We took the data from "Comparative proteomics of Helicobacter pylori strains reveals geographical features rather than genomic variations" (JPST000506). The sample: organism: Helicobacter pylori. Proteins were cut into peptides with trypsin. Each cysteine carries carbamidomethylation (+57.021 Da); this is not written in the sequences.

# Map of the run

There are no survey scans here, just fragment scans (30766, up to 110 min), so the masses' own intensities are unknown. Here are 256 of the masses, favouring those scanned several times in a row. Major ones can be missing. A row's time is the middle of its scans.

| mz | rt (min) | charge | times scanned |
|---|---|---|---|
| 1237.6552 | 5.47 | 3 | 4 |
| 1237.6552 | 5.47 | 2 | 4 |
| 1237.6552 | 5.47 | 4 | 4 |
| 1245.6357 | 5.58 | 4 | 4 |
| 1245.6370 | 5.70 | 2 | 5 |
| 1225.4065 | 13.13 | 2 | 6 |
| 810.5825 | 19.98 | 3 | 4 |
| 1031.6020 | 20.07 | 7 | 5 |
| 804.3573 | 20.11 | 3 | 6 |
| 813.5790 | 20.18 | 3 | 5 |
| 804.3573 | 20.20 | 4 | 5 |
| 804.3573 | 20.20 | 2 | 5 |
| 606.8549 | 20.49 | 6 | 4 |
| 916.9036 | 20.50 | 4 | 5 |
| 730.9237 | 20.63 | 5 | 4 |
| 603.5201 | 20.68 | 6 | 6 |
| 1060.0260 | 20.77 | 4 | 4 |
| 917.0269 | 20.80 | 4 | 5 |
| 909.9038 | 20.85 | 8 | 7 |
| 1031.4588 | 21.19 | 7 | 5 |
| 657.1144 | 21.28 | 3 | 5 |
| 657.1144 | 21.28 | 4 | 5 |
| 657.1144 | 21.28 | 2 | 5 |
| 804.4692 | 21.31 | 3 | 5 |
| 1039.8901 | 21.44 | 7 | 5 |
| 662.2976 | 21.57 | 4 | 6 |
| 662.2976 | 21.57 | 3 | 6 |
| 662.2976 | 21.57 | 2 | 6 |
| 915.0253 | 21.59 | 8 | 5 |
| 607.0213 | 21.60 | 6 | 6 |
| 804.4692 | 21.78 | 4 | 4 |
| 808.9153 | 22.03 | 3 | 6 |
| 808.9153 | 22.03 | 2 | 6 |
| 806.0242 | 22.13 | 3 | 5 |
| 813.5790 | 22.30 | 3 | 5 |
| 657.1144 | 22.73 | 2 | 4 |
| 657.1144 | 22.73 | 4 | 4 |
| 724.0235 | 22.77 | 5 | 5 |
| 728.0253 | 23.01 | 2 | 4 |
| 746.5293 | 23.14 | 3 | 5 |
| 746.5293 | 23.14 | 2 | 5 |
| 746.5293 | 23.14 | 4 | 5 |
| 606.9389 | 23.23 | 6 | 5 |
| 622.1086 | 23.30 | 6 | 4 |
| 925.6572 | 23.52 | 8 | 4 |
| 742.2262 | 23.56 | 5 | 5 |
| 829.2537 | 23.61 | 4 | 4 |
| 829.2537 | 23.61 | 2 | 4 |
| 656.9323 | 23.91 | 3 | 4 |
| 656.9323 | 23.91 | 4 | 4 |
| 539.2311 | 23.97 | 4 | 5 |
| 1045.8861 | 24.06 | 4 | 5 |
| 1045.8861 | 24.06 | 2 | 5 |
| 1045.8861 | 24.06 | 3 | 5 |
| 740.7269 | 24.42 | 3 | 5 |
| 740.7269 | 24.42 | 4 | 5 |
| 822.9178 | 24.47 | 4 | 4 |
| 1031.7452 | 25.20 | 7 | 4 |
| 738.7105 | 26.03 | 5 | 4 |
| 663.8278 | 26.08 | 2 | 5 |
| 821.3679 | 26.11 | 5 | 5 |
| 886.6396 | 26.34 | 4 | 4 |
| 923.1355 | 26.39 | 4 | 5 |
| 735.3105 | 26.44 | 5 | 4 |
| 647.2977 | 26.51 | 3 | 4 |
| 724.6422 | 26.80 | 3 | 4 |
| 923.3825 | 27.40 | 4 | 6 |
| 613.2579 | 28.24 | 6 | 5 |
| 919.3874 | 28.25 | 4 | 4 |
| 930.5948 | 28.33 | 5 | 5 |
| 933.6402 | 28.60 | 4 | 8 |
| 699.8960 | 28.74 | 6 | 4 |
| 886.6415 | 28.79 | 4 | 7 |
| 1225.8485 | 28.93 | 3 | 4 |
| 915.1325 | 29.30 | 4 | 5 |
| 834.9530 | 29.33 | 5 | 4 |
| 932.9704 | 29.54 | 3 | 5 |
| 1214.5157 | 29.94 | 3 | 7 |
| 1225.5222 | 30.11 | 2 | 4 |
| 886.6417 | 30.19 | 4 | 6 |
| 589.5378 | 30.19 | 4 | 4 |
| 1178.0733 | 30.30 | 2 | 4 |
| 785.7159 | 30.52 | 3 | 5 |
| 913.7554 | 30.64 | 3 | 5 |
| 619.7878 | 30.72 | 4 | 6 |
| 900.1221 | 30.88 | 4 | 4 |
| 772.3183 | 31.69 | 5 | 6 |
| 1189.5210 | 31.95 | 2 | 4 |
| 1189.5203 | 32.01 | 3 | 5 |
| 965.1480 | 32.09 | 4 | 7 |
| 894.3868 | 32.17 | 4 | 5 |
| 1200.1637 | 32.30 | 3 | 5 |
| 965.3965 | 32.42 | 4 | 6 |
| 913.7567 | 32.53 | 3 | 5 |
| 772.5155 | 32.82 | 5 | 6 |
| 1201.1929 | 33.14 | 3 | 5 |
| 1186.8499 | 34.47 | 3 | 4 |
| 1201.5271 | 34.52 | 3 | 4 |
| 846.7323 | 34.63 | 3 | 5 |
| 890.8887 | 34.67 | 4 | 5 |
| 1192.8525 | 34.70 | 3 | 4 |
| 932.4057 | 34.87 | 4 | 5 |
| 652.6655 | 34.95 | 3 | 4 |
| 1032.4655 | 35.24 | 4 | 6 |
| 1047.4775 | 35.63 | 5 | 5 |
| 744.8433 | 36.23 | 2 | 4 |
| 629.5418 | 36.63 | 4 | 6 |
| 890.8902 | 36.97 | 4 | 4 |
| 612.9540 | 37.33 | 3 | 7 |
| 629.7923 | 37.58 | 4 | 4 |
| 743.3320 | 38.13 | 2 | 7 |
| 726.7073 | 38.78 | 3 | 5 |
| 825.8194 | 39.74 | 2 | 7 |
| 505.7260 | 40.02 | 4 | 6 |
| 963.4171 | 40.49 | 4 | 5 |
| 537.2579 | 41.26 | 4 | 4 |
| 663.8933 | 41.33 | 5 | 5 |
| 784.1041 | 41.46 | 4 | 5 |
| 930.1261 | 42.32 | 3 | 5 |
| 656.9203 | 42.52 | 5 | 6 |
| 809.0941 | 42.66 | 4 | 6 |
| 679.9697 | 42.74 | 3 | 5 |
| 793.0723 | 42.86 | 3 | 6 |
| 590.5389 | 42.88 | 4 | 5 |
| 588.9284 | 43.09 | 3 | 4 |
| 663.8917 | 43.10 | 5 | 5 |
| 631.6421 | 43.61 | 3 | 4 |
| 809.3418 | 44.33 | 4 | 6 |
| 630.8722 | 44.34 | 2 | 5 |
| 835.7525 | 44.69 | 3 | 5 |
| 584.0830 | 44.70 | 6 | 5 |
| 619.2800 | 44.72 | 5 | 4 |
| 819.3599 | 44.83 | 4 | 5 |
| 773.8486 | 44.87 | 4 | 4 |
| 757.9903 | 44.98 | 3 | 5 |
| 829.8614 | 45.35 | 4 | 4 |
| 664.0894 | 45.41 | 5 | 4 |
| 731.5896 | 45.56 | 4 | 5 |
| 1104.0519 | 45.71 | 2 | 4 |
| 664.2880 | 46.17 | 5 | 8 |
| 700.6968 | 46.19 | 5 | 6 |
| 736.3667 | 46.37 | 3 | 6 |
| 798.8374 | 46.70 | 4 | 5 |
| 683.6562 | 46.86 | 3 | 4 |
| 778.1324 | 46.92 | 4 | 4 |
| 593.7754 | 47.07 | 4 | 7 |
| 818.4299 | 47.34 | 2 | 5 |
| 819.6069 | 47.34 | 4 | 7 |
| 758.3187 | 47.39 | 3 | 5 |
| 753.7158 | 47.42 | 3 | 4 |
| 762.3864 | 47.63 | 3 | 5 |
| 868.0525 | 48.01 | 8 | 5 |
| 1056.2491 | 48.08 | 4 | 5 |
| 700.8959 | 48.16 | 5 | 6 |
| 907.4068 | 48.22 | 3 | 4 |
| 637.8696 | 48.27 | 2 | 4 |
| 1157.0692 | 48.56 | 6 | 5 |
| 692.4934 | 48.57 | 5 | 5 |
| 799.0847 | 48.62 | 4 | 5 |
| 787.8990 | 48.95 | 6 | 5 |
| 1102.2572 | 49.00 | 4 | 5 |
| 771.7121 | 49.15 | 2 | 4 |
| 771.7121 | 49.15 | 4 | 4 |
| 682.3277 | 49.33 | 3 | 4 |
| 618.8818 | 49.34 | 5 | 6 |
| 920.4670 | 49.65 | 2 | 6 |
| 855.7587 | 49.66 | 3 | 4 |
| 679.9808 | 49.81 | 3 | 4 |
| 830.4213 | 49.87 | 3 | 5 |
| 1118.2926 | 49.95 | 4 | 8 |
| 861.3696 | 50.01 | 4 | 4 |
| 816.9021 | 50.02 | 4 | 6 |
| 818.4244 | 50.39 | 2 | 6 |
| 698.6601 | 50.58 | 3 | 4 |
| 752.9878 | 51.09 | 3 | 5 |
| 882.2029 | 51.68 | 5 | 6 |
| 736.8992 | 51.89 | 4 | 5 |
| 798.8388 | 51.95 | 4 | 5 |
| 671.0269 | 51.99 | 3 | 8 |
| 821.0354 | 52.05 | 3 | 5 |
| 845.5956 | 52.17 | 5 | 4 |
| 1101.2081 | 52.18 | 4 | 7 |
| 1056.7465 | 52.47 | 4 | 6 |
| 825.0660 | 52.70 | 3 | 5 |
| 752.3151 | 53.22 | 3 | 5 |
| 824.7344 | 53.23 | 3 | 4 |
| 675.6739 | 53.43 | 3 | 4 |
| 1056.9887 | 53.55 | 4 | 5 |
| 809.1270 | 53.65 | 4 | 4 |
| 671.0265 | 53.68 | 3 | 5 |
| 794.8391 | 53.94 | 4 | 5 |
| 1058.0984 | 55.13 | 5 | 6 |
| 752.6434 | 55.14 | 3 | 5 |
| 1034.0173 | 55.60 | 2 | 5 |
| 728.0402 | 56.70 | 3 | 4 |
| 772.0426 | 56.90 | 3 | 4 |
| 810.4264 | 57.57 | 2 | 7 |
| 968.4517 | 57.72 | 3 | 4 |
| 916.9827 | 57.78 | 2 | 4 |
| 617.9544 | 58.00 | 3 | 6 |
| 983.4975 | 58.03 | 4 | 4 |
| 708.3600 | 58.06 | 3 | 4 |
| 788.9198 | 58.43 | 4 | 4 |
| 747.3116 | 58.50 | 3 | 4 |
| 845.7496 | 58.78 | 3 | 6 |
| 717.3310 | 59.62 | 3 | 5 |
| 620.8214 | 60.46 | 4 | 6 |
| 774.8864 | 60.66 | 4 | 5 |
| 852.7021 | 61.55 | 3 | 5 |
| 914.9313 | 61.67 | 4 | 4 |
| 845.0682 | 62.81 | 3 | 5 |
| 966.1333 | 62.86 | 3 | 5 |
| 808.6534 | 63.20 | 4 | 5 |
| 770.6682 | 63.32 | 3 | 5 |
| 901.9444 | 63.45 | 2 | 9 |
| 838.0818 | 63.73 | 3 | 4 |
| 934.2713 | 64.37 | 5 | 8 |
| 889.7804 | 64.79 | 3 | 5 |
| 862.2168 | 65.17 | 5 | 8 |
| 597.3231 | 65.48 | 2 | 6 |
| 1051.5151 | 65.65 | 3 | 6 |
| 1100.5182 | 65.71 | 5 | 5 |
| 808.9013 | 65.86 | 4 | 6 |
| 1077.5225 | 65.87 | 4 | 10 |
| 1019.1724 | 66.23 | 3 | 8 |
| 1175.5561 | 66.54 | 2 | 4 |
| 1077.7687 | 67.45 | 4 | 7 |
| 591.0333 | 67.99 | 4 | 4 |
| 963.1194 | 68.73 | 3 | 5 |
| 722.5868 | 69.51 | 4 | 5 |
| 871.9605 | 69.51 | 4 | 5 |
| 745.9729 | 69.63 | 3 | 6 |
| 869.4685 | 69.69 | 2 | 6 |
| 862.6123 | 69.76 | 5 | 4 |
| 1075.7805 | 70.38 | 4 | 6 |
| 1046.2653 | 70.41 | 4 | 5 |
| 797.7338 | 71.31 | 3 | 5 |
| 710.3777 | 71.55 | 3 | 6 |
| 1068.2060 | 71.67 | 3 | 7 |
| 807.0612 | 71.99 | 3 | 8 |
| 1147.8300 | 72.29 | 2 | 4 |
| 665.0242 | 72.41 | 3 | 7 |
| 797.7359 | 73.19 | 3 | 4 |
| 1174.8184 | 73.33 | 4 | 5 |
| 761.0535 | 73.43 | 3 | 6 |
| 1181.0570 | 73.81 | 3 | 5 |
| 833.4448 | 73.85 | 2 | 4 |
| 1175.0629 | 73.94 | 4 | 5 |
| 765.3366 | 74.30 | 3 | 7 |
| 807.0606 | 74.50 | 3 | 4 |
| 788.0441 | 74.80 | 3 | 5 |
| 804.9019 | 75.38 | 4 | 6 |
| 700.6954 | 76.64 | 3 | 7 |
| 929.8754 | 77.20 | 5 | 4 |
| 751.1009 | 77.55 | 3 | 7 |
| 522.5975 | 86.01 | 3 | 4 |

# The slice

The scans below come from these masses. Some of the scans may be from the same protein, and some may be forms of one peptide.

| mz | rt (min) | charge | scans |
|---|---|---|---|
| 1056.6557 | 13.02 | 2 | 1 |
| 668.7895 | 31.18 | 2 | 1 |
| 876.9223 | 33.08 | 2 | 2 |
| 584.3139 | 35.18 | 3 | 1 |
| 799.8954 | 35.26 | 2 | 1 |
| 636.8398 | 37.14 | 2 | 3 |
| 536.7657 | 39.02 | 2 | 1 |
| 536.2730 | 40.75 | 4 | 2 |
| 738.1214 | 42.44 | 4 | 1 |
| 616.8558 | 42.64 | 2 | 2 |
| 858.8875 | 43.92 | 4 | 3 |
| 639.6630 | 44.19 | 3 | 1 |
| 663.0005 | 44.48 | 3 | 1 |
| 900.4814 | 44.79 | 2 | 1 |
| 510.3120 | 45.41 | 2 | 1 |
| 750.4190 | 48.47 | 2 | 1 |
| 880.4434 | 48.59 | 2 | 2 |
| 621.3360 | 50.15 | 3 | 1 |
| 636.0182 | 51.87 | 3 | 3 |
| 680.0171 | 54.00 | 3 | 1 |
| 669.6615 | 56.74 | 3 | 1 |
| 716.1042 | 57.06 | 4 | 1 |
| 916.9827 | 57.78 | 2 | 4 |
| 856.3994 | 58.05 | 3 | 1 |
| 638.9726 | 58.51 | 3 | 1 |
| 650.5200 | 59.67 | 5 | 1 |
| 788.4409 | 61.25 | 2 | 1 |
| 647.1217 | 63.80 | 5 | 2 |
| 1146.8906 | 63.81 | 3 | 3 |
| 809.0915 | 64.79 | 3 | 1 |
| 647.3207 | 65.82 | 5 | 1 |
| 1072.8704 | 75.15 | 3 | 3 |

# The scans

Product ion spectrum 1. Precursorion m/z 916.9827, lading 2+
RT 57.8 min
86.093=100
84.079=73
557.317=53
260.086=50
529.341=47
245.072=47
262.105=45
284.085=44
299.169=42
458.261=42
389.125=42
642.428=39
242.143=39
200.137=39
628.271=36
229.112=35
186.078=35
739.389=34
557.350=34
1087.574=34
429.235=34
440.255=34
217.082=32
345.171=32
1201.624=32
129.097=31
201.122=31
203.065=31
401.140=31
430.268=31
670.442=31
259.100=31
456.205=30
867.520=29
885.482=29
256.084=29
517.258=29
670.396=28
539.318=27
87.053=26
Best candidate: KTDIVIQSMANILSGNE [90%]
Source protein: DUF2018 family protein (BIZ48_00620, A0A1Q9JB95)
Marked peaks:
245.07  y2-NH3
262.11  y2
299.17  internal ANI
458.26  b4
389.13  y4-NH3
1087.57  b10
429.24  internal TDIV
440.26  b4-H2O
345.17  b3
1201.62  b11
430.27  a4
539.32  b5-H2O

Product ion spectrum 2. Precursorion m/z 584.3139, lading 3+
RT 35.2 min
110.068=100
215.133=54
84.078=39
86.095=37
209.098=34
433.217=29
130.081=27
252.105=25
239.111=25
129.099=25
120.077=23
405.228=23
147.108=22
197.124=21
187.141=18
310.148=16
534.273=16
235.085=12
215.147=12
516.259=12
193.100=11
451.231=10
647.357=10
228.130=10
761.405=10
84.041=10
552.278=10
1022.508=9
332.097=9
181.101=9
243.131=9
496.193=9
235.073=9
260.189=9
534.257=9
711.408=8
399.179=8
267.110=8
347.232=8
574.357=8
Best candidate: ELAHTINFNHNLSLK [90%]
Source protein: Heme transporter BhuA (bhuA_1, A0AAD1DAA1)
Marked peaks:
86.10  immonium L/I
433.22  b4-H2O
534.27  b5-H2O
451.23  b4
647.36  b6-H2O
761.41  b7-H2O
552.28  b5
1022.51  b9-H2O
243.13  b2
711.41  y6
399.18  internal FNH
347.23  y3
574.36  y5

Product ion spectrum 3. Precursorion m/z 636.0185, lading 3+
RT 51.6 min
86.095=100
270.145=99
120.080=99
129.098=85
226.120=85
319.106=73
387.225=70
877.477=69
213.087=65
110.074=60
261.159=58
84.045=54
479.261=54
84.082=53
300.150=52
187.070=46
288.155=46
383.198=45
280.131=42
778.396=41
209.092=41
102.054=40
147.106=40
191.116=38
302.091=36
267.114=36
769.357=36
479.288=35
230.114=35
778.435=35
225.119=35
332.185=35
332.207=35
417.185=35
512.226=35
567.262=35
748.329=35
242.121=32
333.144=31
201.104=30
Best candidate: STVVIGQTGSVVGEIFANK [90%]
Source protein: Polymer-forming cytoskeletal family protein (CV728_08170, A0A2T6VND7)
Marked peaks:
86.10  immonium L/I
270.15  b3-H2O
120.08  immonium F
387.23  b4
877.48  y8
261.16  y2
84.05  immonium E-H2O
479.26  y4
84.08  immonium K-NH3
288.16  b3
778.40  y7
102.05  immonium E

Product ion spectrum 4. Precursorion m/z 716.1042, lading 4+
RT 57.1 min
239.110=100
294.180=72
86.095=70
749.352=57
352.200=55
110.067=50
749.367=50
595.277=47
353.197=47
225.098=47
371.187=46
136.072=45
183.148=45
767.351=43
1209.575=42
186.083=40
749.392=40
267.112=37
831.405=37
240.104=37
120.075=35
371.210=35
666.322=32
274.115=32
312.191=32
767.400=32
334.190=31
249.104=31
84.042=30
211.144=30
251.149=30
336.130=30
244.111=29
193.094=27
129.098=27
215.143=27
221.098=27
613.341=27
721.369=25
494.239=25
Best candidate: THLQDATPLTLGQEFSGYASMLEHSK [90%]
Source protein: Fumarate hydratase class II (fumC, Q9ZJQ9)
Marked peaks:
239.11  b2
294.18  internal TPL-H2O
86.10  immonium L/I
749.35  b7-H2O
352.20  b3
595.28  b5
353.20  y3-H2O
1209.58  y11
831.41  y7
371.21  y3
666.32  b6
312.19  internal TPL
334.19  b3-H2O
613.34  y5
494.24  internal HLQD

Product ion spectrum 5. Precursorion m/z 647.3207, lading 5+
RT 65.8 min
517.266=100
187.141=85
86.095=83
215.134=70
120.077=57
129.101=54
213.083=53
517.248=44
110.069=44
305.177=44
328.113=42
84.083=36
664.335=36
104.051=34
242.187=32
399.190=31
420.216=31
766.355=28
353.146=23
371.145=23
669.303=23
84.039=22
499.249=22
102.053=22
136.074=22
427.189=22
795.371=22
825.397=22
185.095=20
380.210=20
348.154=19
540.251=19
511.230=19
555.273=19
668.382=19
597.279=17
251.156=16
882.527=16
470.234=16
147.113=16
Best candidate: TLLKPDDVM[Oxidation]DGVASMIHEVGIEAMFPDGTK [35%]; TLLKPDDVMDGVASM[Oxidation]IHEVGIEAMFPDGTK [20%]
Localization is not certain.
Source protein: Urease subunit alpha (ureA, P14916), if the peptide is right
Marked peaks (best match):
517.27  y5
187.14  a2
86.10  immonium L/I
110.07  immonium H
305.18  y3
328.11  internal PDD
664.34  y6
104.05  immonium M
420.22  y4
499.25  y5-H2O
795.37  y7
147.11  y1

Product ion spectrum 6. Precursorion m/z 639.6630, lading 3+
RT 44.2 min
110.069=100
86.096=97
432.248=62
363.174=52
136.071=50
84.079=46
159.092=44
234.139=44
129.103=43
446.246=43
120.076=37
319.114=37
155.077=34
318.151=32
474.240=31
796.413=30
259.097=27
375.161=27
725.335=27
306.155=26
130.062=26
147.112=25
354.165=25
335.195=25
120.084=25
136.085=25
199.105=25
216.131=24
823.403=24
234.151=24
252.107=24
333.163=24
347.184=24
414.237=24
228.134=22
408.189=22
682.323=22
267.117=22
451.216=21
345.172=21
Best candidate: PGYGVHNVFINWTPTSK [99%]
Source protein: Heme transporter BhuA (bhuA_1, A0AAD1DAA1)
Marked peaks:
110.07  immonium H
86.10  immonium L/I
432.25  y4
363.17  b7++
159.09  y3-H2O++
129.10  y1-H2O
446.25  a5
318.15  b3
474.24  b5
375.16  b4
725.34  b7
306.16  b6++
147.11  y1
354.17  b7-H2O++
335.20  y3
120.08  immonium F
216.13  y2-H2O
234.15  y2
414.24  y4-H2O
228.13  internal IN

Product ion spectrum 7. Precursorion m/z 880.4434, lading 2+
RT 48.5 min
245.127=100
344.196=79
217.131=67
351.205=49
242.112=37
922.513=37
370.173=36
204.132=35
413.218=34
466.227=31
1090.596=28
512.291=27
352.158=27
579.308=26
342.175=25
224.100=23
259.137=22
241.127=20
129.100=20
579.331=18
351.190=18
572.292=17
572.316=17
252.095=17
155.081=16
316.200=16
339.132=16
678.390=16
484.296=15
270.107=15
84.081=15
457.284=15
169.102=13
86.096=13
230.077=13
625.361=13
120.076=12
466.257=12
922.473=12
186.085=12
Best candidate: ANDPGSQPAPFVIDFGK [99%]
Source protein: Heme transporter BhuA (bhuA_1, A0AAD1DAA1)
Marked peaks:
344.20  internal PFV
351.21  y3
242.11  internal PGS
922.51  y8
370.17  internal PGSQ
204.13  y2
413.22  internal PAPF
466.23  y4
1090.60  y10
579.31  y5
678.39  y6
270.11  internal DPG
84.08  immonium K-NH3
86.10  immonium L/I
186.09  b2

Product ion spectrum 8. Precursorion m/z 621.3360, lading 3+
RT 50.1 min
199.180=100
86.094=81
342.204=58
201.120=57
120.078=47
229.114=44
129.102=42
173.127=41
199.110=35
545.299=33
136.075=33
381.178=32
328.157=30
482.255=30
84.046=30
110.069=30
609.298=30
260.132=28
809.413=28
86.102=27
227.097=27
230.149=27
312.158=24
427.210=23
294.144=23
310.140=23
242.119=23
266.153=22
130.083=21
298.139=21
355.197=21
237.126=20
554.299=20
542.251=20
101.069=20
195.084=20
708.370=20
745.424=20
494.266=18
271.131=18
Best candidate: LIDIISATPETVDSLM[Oxidation]K [90%]
Source protein: Small ribosomal subunit protein uS10 (rpsJ, P66328)
Marked peaks:
199.18  a2
86.09  immonium L/I
342.20  b3
129.10  y1-H2O
545.30  y5-CH4SO
84.05  immonium E-H2O
609.30  y5
809.41  y7
230.15  y2-CH4SO
294.14  y2
542.25  internal PETVD
708.37  y6
494.27  y4

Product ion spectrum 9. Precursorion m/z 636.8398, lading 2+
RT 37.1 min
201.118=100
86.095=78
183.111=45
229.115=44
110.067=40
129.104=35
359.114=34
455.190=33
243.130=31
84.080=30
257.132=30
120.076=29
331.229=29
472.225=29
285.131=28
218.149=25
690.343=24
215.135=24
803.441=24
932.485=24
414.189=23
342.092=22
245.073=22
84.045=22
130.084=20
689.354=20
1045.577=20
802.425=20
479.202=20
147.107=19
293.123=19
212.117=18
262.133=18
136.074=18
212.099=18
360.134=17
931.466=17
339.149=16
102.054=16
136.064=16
Best candidate: EVLEINDELAK [99%]
Source protein: a variant or close relative of Trigger factor (tig, P56420)
Marked peaks:
201.12  a2
86.10  immonium L/I
229.12  b2
359.11  internal NDE
84.08  immonium K-NH3
331.23  y3
218.15  y2
84.05  immonium E-H2O
130.08  y1-NH3
689.35  y6
802.43  y7
931.47  y8
102.05  a1

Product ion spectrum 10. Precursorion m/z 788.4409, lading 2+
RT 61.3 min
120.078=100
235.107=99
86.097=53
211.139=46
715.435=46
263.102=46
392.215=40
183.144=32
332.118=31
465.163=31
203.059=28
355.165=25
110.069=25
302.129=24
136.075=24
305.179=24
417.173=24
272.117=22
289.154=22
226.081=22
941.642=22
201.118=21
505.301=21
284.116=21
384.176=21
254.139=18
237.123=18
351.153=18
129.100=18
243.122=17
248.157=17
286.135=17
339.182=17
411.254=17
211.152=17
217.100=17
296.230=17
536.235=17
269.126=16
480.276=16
Best candidate: DFSDVALIPIISSAK [90%]
Source protein: Dihydroorotate dehydrogenase (pyrD_1, A0A0L0PIX6)
Marked peaks:
120.08  immonium F
235.11  a2
86.10  immonium L/I
715.44  y7
263.10  b2
392.22  y4
332.12  b3-H2O
465.16  b4
305.18  y3
505.30  y5

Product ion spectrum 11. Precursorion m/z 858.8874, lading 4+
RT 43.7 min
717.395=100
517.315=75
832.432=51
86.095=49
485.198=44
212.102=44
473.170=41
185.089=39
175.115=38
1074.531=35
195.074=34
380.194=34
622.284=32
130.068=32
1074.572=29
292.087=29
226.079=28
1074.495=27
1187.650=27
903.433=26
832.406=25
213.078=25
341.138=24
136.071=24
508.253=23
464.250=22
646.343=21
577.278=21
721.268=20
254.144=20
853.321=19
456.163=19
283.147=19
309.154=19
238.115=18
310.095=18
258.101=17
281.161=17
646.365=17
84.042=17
Best candidate: NPDYDM[Oxidation]TPPNAQNPSANDWTLGNADAEGTLAR [60%]
Source protein: Heme transporter BhuA (bhuA_1, A0AAD1DAA1), if the peptide is right
Marked peaks:
717.40  y7
517.32  y5
86.10  immonium L/I
485.20  internal PSAND
212.10  b2
473.17  b4-NH3
1074.53  y11
195.07  b2-NH3
380.19  internal PPNA
832.41  y8
508.25  internal PPNAQ
646.34  y6
309.15  internal PPN

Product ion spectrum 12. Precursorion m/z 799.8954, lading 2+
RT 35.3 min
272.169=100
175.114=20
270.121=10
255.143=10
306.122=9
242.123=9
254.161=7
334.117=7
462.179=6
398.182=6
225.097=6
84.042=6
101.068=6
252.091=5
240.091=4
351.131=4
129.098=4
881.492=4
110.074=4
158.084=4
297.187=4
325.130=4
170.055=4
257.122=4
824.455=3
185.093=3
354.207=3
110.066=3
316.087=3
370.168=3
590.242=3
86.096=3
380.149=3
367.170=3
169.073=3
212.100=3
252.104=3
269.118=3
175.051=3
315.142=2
Best candidate: M[Oxidation]WQQQGPGGIIDPR [90%]
Source protein: Outer membrane beta-barrel protein HofC (hofC, A0A0T6M6C4)
Marked peaks:
272.17  y2
270.12  b2-CH4SO
255.14  y2-NH3
306.12  a2
254.16  y2-H2O
334.12  b2
462.18  b3
398.18  b3-CH4SO
881.49  y9
257.12  internal QQ
824.46  y8
370.17  y3-NH3
590.24  b4
86.10  immonium L/I
212.10  internal GPG
315.14  internal WQ

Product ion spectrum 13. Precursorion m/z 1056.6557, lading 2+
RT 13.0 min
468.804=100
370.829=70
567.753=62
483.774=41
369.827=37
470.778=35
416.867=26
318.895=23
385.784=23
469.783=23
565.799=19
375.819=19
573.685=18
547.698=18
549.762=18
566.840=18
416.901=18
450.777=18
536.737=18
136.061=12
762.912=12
Best candidate: no reliable match

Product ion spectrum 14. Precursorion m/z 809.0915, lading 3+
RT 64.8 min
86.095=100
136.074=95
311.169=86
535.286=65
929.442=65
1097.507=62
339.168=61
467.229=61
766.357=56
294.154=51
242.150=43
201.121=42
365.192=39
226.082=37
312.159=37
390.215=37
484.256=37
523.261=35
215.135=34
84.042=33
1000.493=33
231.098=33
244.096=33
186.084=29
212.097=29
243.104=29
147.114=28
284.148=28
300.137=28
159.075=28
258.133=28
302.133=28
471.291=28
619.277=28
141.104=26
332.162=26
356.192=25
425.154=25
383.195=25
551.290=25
Best candidate: [Gln->pyro-Glu]-QNIQLNQALIESLENAQGLM[Oxidation]AK [90%]
Source protein: Chaperone protein ClpB (clpB, Q9ZMH1) (or a close relative)
Marked peaks:
86.10  immonium L/I
311.17  a3
535.29  y5
339.17  b3
467.23  b4
201.12  y2-NH3
365.19  y3
226.08  b2
484.26  internal QLNQ
147.11  y1

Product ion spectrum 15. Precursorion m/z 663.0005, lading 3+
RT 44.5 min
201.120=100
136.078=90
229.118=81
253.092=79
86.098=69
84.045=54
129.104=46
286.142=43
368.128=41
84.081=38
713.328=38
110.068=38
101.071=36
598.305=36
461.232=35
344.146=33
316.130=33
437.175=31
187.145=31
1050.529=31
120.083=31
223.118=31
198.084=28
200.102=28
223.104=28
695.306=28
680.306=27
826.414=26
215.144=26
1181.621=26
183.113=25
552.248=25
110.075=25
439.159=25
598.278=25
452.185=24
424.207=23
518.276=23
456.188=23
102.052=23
Best candidate: VEGAQSYALELIDHDAQK [90%]
Source protein: Phospholipid-binding protein (B0X56_02360, A0ABD6QYD4)
Marked peaks:
201.12  a2
136.08  immonium Y
229.12  b2
86.10  immonium L/I
84.05  immonium E-H2O
129.10  y1-H2O
286.14  b3
84.08  immonium K-NH3
713.33  y6
101.07  immonium Q
598.31  y5
461.23  y4
1050.53  y9-H2O
695.31  y6-H2O
826.41  y7
1181.62  y10
110.08  immonium H
439.16  internal DHDA

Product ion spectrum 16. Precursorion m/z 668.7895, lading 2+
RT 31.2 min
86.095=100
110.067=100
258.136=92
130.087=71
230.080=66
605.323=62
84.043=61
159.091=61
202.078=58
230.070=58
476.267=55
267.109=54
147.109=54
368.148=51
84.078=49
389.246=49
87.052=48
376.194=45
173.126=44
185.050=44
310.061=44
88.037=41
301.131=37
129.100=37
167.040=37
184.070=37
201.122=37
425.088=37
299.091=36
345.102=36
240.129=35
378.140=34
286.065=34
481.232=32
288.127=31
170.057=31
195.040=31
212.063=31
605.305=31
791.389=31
Best candidate: NDDSNWESLEK [99%]
Source protein: a variant or close relative of Chaperone protein ClpB (clpB, Q9ZMH1)
Marked peaks:
86.10  immonium L/I
130.09  y1-NH3
230.08  b2
605.32  y5
84.04  immonium E-H2O
159.09  immonium W
476.27  y4
389.25  y3
345.10  b3
212.06  b2-H2O
791.39  y6

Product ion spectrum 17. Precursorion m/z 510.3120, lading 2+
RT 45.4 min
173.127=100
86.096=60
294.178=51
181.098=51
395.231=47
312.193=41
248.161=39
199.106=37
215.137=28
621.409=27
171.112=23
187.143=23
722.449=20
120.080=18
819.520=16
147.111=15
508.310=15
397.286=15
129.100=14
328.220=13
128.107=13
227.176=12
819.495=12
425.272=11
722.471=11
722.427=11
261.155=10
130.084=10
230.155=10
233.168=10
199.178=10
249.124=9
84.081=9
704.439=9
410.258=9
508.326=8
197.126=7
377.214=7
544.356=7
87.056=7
Best candidate: SIPTLLFTK [99%]
Source protein: Thioredoxin (trxA, P66928)
Marked peaks:
173.13  a2
86.10  immonium L/I
181.10  internal PT-H2O
395.23  y3
312.19  internal IPT
248.16  y2
199.11  internal PT
621.41  y5
171.11  internal PT-CO
722.45  y6
120.08  immonium F
147.11  y1
508.31  y4
227.18  internal LL
819.50  y7
130.08  y1-NH3
249.12  internal FT
84.08  immonium K-NH3
704.44  y6-H2O
410.26  y7++
377.21  y3-H2O

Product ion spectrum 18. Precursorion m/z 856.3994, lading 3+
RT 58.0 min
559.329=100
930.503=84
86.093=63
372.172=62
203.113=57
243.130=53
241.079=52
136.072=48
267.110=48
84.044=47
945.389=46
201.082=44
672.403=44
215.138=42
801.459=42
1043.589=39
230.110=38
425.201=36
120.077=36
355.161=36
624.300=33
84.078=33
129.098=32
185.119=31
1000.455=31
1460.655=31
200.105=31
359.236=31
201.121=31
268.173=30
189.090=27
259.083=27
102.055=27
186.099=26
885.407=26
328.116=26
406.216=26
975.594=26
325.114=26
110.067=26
Best candidate: M[Oxidation]FDSRYEFSSEELEEIAEIAR [90%]
Source protein: a variant or close relative of Oxygen-insensitive NADPH nitroreductase (rdxA, A0A6S6PDE9)
Marked peaks:
559.33  y5
930.50  y8
945.39  b7
801.46  y7
1043.59  y9
102.06  immonium E

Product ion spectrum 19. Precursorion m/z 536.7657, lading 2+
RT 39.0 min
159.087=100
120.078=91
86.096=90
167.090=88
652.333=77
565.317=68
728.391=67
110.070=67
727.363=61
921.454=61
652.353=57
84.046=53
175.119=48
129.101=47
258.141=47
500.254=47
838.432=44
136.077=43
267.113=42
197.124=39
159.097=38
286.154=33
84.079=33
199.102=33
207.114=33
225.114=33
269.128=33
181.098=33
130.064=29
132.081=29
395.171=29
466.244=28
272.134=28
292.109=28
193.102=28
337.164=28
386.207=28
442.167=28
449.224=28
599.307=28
Best candidate: FSWSVYQR [99%]
Source protein: Outer membrane beta-barrel protein HofC (hofC, A0A0T6M6C4)
Marked peaks:
120.08  immonium F
652.33  y5
565.32  y4
84.05  immonium Q-NH3
175.12  y1
838.43  y6
136.08  immonium Y
286.15  y2-NH3
207.11  a2
466.24  y3
449.22  y3-NH3

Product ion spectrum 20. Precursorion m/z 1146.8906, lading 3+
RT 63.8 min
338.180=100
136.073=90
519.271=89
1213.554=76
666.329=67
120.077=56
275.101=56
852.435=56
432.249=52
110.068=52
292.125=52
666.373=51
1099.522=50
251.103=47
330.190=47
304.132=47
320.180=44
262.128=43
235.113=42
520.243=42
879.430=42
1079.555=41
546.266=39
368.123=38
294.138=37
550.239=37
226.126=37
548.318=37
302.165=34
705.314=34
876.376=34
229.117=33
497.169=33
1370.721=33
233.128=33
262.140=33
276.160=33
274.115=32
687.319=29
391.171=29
Best candidate: VTHPISEDYGNVFEYGM[Oxidation]IYQNLSVFSGLDK [90%]
Source protein: Heme transporter BhuA (bhuA_1, A0AAD1DAA1)
Marked peaks:
338.18  b3
519.27  y5
1213.55  b11
852.44  y8
432.25  y4
1099.52  b10
879.43  b8
1079.56  y10
548.32  b5
497.17  internal EYGM[Oxidation]
1370.72  y12
262.14  y2

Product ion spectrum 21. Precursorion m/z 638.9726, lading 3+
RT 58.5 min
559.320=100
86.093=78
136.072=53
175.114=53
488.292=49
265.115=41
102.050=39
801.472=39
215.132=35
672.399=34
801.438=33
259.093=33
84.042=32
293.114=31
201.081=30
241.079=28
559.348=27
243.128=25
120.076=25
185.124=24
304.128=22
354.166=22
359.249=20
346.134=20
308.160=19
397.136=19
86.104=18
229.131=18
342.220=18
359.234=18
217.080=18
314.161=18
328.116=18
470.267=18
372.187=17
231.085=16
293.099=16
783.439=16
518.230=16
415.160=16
Best candidate: YEFSSEELEEIAEIAR [90%]
Source protein: Oxygen-insensitive NADPH nitroreductase (rdxA, A0A6S6PDE9)
Marked peaks:
559.32  y5
86.09  immonium L/I
488.29  y4
265.12  a2
672.40  y6
801.44  y7
293.11  b2
229.13  y2-NH3
342.22  y3-NH3
359.23  y3
470.27  y4-H2O
783.44  y7-H2O

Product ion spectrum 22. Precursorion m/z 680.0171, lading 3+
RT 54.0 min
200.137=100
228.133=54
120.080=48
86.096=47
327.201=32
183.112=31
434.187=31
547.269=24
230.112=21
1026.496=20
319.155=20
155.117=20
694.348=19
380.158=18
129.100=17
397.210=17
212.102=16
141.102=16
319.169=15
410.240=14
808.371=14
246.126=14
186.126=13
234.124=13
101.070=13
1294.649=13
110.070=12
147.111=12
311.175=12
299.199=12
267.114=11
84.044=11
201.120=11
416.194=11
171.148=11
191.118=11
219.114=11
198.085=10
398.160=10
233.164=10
Best candidate: NIVVTQAGTGAFANFLDGDK [90%]
Source protein: Flagellar hook protein FlgE (flgE, P50610)
Marked peaks:
200.14  a2
228.13  b2
120.08  immonium F
86.10  immonium L/I
327.20  b3
183.11  internal VT-H2O
434.19  y4
547.27  y5
230.11  internal TQ
1026.50  y9
319.16  y3
694.35  y6
129.10  y1-H2O
212.10  internal TQ-H2O
808.37  y7
101.07  immonium Q
147.11  y1
84.04  immonium Q-NH3
201.12  internal VT

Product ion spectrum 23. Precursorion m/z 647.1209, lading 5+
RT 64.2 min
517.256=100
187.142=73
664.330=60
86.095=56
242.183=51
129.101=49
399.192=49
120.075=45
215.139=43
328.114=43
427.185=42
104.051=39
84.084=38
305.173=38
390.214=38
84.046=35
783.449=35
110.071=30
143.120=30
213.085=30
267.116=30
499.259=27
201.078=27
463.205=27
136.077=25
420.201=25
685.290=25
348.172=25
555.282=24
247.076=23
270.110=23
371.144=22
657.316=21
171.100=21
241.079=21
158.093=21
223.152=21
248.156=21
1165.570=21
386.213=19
Best candidate: TLLKPNDVM[Oxidation]DGVASMIHEVGIEAMFPDGTK [25%]; TLLKPNDVMDGVASMIHEVGIEAM[Oxidation]FPDGTK [20%]; TLLKPNDVMDGVASM[Oxidation]IHEVGIEAMFPDGTK [15%]
Localization is not certain.
Source protein: a variant or close relative of Urease subunit alpha (ureA, P14916), if the peptide is right
Marked peaks (best match):
517.26  y5
187.14  a2
664.33  y6
86.10  immonium L/I
129.10  y1-H2O
215.14  b2
104.05  immonium M
110.07  immonium H
499.26  y5-H2O
420.20  y4
248.16  y2
1165.57  y11

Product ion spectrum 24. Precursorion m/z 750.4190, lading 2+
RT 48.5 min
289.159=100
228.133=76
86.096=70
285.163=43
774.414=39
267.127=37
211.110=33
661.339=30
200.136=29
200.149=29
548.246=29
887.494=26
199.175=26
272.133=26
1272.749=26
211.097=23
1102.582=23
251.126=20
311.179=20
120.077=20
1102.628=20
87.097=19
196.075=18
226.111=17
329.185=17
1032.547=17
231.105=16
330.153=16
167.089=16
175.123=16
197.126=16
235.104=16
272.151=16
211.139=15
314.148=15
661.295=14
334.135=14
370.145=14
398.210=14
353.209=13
Best candidate: NLGINTLLLSGDNR [99%]
Source protein: Copper-transporting ATPase (copA, A0AAE7TS89)
Marked peaks:
289.16  y2
228.13  b2
86.10  immonium L/I
774.41  y7
211.11  b2-NH3
661.34  y6
200.14  a2
548.25  y5
887.49  y8
272.13  y2-NH3
1102.58  y10
329.19  internal INT

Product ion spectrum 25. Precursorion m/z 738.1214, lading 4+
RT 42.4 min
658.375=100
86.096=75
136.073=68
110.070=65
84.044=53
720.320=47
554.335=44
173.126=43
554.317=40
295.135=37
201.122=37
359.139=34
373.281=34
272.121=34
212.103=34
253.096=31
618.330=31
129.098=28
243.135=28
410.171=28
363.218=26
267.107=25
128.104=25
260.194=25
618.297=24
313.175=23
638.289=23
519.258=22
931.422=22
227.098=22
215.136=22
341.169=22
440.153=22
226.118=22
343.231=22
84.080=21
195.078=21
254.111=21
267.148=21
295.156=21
Best candidate: VTIDGVAQNGNIFHHDANTVIDPNM[Oxidation]IK [60%]
Source protein: Heme transporter BhuA (bhuA_1, A0AAD1DAA1), if the peptide is right
Marked peaks:
86.10  immonium L/I
110.07  immonium H
84.04  immonium Q-NH3
173.13  a2
201.12  b2
359.14  internal PNM[Oxidation]
618.33  y5
260.19  y2
84.08  immonium K-NH3

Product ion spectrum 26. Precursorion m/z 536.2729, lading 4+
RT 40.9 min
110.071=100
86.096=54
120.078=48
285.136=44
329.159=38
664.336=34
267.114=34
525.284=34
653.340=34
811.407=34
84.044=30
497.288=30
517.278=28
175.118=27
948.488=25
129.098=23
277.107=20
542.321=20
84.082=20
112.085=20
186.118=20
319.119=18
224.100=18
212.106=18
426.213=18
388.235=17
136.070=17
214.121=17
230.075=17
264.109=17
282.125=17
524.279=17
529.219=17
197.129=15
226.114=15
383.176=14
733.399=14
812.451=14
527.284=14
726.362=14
Best candidate: GDRPVQIGSHFHFFEVNR [99%]
Source protein: Urease subunit alpha (ureA, P14916)
Marked peaks:
110.07  immonium H
86.10  immonium L/I
120.08  immonium F
285.14  internal HF
329.16  b3
664.34  y5
525.28  b5
653.34  b6
811.41  y6
84.04  immonium E-H2O
497.29  a5
517.28  y4
175.12  y1
948.49  y7
426.21  b4
388.24  y3
214.12  internal VN
524.28  b10++
197.13  internal PV

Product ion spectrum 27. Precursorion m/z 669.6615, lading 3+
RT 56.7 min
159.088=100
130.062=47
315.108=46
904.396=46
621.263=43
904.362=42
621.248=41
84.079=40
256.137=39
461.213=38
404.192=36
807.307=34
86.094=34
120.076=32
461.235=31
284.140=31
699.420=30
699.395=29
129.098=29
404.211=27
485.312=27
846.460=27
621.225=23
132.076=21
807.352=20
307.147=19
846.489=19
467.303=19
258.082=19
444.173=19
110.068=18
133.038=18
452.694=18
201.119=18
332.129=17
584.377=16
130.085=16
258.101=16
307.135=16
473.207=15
Best candidate: KGVSLVDFWAPWCGPCK [99%]
Source protein: a variant or close relative of Thioredoxin (trxA, P66928)
Marked peaks:
904.40  y7
621.25  y5
461.21  y4
404.19  y3
86.09  immonium L/I
699.40  b7
485.31  b5
846.46  b8
307.15  y2
467.30  b5-H2O
444.17  y7-NH3++
452.69  y7++
584.38  b6
130.09  y1-NH3

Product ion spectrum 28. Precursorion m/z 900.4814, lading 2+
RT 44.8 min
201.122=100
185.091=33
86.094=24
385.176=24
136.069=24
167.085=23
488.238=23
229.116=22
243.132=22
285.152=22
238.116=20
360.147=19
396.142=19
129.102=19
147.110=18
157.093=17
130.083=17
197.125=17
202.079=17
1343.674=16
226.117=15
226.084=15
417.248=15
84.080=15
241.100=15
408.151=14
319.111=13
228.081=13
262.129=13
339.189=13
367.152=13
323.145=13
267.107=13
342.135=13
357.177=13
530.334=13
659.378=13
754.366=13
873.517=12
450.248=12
Best candidate: DILPSAENSTLELNGVK [90%]
Source protein: Flagellar hook protein FlgE (flgE, P50610)
Marked peaks:
201.12  a2
86.09  immonium L/I
385.18  internal PSAE
229.12  b2
129.10  y1-H2O
1343.67  y13-H2O
417.25  y4
84.08  immonium K-NH3
357.18  internal ELN
530.33  y5
659.38  y6
873.52  y8

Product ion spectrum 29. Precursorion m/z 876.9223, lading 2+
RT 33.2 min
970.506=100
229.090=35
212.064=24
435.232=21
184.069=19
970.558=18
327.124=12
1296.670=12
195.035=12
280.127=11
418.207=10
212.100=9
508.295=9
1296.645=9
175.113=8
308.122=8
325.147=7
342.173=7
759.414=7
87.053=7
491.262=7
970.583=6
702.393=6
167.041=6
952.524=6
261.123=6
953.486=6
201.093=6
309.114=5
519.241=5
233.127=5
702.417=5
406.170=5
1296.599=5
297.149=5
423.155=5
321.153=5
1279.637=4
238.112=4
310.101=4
Best candidate: NNIDPNDPNGPGLPYR [90%]
Source protein: Heme transporter BhuA (bhuA_1, A0AAD1DAA1)
Marked peaks:
970.51  y9
229.09  b2
212.06  b2-NH3
435.23  y3
418.21  y3-NH3
212.10  internal PN
1296.65  y12
325.15  b3-NH3
342.17  b3
759.41  y7
702.39  y6
261.12  internal PY
953.49  y9-NH3
233.13  internal PY-CO
321.15  y2-NH3

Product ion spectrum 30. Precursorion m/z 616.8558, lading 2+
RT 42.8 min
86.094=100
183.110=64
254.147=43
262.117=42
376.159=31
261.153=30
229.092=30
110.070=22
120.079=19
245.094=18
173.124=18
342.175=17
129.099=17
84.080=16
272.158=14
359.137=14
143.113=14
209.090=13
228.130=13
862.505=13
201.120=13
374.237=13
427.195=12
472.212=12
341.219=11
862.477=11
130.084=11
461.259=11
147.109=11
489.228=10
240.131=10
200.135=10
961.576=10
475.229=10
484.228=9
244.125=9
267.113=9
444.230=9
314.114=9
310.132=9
Best candidate: ISAVFNNILNK [99%]
Source protein: Heme transporter BhuA (bhuA_1, A0AAD1DAA1)
Marked peaks:
86.09  immonium L/I
183.11  b2-H2O
254.15  b3-H2O
262.12  internal FN
376.16  internal FNN
261.15  y2
229.09  internal NN
120.08  immonium F
173.12  a2
342.18  internal NNI
84.08  immonium K-NH3
272.16  b3
228.13  internal NI
201.12  b2
374.24  y3
862.48  y7
130.08  y1-NH3
147.11  y1
475.23  internal VFNN
244.13  y2-NH3

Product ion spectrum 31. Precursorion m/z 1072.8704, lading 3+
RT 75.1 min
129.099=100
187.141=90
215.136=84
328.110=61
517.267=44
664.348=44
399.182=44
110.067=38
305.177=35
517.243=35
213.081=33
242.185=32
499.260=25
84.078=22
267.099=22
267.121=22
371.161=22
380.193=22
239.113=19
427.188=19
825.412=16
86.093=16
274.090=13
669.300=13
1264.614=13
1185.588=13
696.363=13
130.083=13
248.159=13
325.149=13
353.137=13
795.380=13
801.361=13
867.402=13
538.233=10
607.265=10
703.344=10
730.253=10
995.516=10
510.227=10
Best candidate: TLLKPDDVMDGVASMIHEVGIEAMFPDGTK [55%]
Source protein: Urease subunit alpha (ureA, P14916), if the peptide is right
Marked peaks:
187.14  a2
215.14  b2
328.11  internal PDD
517.27  y5
305.18  y3
499.26  y5-H2O
380.19  internal IHE
1264.61  y12
1185.59  b11
248.16  y2
795.38  y7
995.52  b9-H2O

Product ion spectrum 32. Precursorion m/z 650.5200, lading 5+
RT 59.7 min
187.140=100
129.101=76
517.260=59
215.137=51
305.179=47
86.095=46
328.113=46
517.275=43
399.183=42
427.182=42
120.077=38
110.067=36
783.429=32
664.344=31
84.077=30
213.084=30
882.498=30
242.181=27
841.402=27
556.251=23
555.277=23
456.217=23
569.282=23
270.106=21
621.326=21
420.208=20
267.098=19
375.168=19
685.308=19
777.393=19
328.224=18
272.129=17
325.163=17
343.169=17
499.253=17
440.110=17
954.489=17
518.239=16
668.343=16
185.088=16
Best candidate: TLLKPDDVM[Oxidation]DGVASMIHEVGIEAM[Oxidation]FPDGTK [25%]; TLLKPDDVMDGVASM[Oxidation]IHEVGIEAM[Oxidation]FPDGTK [20%]; TLLKPDDVM[Oxidation]DGVASM[Oxidation]IHEVGIEAMFPDGTK [10%]
Localization is not certain.
Source protein: Urease subunit alpha (ureA, P14916), if the peptide is right
Marked peaks (best match):
187.14  a2
129.10  y1-H2O
517.26  y5
215.14  b2
305.18  y3
86.10  immonium L/I
328.11  internal PDD
427.18  internal PDDV
783.43  b7
882.50  b8
270.11  internal PDG
420.21  y4
328.22  b3
499.25  y5-H2O

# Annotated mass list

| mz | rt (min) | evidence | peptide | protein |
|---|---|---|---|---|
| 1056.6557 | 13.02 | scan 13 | no label | - |
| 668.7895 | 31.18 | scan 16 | NDDSNWESLEK | a variant or close relative of clpB |
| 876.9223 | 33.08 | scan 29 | NNIDPNDPNGPGLPYR | Heme transporter BhuA (A0AAD1DAA1) |
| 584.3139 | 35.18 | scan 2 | ELAHTINFNHNLSLK | Heme transporter BhuA (A0AAD1DAA1) |
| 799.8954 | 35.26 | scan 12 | M[Oxidation]WQQQGPGGIIDPR | hofC |
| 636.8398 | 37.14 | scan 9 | EVLEINDELAK | a variant or close relative of tig |
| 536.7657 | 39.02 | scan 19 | FSWSVYQR | hofC |
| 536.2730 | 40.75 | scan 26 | GDRPVQIGSHFHFFEVNR | ureA |
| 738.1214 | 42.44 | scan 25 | VTIDGVAQNGNIFHHDANTVIDPNM[Oxidation]IK (uncertain) | Heme transporter BhuA (A0AAD1DAA1), if the peptide is right |
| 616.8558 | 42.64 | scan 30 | ISAVFNNILNK | Heme transporter BhuA (A0AAD1DAA1) |
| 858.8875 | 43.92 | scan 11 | NPDYDM[Oxidation]TPPNAQNPSANDWTLGNADAEGTLAR (uncertain) | Heme transporter BhuA (A0AAD1DAA1), if the peptide is right |
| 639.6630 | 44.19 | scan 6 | PGYGVHNVFINWTPTSK | Heme transporter BhuA (A0AAD1DAA1) |
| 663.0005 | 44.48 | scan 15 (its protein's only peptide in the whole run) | VEGAQSYALELIDHDAQK | Phospholipid-binding protein (A0ABD6QYD4) (rests on one peptide) |
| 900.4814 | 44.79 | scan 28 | DILPSAENSTLELNGVK | flgE |
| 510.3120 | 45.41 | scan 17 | SIPTLLFTK | trxA |
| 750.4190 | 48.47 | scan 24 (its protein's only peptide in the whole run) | NLGINTLLLSGDNR | copA (rests on one peptide) |
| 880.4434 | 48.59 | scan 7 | ANDPGSQPAPFVIDFGK | Heme transporter BhuA (A0AAD1DAA1) |
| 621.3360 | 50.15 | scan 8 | LIDIISATPETVDSLM[Oxidation]K | rpsJ |
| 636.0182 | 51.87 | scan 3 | STVVIGQTGSVVGEIFANK | Polymer-forming cytoskeletal family protein (A0A2T6VND7) |
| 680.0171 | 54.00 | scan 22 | NIVVTQAGTGAFANFLDGDK | flgE |
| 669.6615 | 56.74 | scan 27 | KGVSLVDFWAPWCGPCK | a variant or close relative of trxA |
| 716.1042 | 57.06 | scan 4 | THLQDATPLTLGQEFSGYASMLEHSK | fumC |
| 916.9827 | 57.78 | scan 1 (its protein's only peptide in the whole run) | KTDIVIQSMANILSGNE | DUF2018 family protein (A0A1Q9JB95) (rests on one peptide) |
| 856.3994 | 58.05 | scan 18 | M[Oxidation]FDSRYEFSSEELEEIAEIAR | a variant or close relative of rdxA |
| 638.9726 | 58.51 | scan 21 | YEFSSEELEEIAEIAR | rdxA |
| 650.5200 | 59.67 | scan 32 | TLLKPDDVM[Oxidation]DGVASMIHEVGIEAM[Oxidation]FPDGTK (only a guess) | ureA, if the peptide is right |
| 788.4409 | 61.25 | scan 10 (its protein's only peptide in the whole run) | DFSDVALIPIISSAK | Dihydroorotate dehydrogenase (A0A0L0PIX6) (rests on one peptide) |
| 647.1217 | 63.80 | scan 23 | TLLKPNDVM[Oxidation]DGVASMIHEVGIEAMFPDGTK (only a guess) | a variant or close relative of ureA, if the peptide is right |
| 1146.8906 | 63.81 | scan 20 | VTHPISEDYGNVFEYGM[Oxidation]IYQNLSVFSGLDK | Heme transporter BhuA (A0AAD1DAA1) |
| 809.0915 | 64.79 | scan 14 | [Gln->pyro-Glu]-QNIQLNQALIESLENAQGLM[Oxidation]AK | clpB (or a close relative) |
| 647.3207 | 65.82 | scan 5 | TLLKPDDVM[Oxidation]DGVASMIHEVGIEAMFPDGTK (only a guess) | ureA, if the peptide is right |
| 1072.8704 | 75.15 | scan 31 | TLLKPDDVMDGVASMIHEVGIEAMFPDGTK (uncertain) | ureA, if the peptide is right |

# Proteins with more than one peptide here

- Scans 2, 6, 7, 20, 29 and 30: 6 peptides of Heme transporter BhuA (bhuA_1, A0AAD1DAA1). These scans cover residues 276-307, 458-487, 495-510, 786-802 and 809-819 of its 863 residues. Scans 11 and 25 may belong here too.
- Scans 12 and 19: 2 peptides of Outer membrane beta-barrel protein HofC (hofC, A0A0T6M6C4). These scans cover residues 130-143 and 425-432 of its 528 residues.
- Scans 14 and 16: 2 peptides of Chaperone protein ClpB (clpB, Q9ZMH1) or of its close relatives.
- Scans 17 and 27: 2 peptides of Thioredoxin (trxA, P66928) or of its close relatives.
- Scans 18 and 21: 2 peptides of Oxygen-insensitive NADPH nitroreductase (rdxA, A0A6S6PDE9) or of its close relatives.
- Scans 22 and 28: 2 peptides of Flagellar hook protein FlgE (flgE, P50610). These scans cover residues 264-280 and 336-355 of its 718 residues.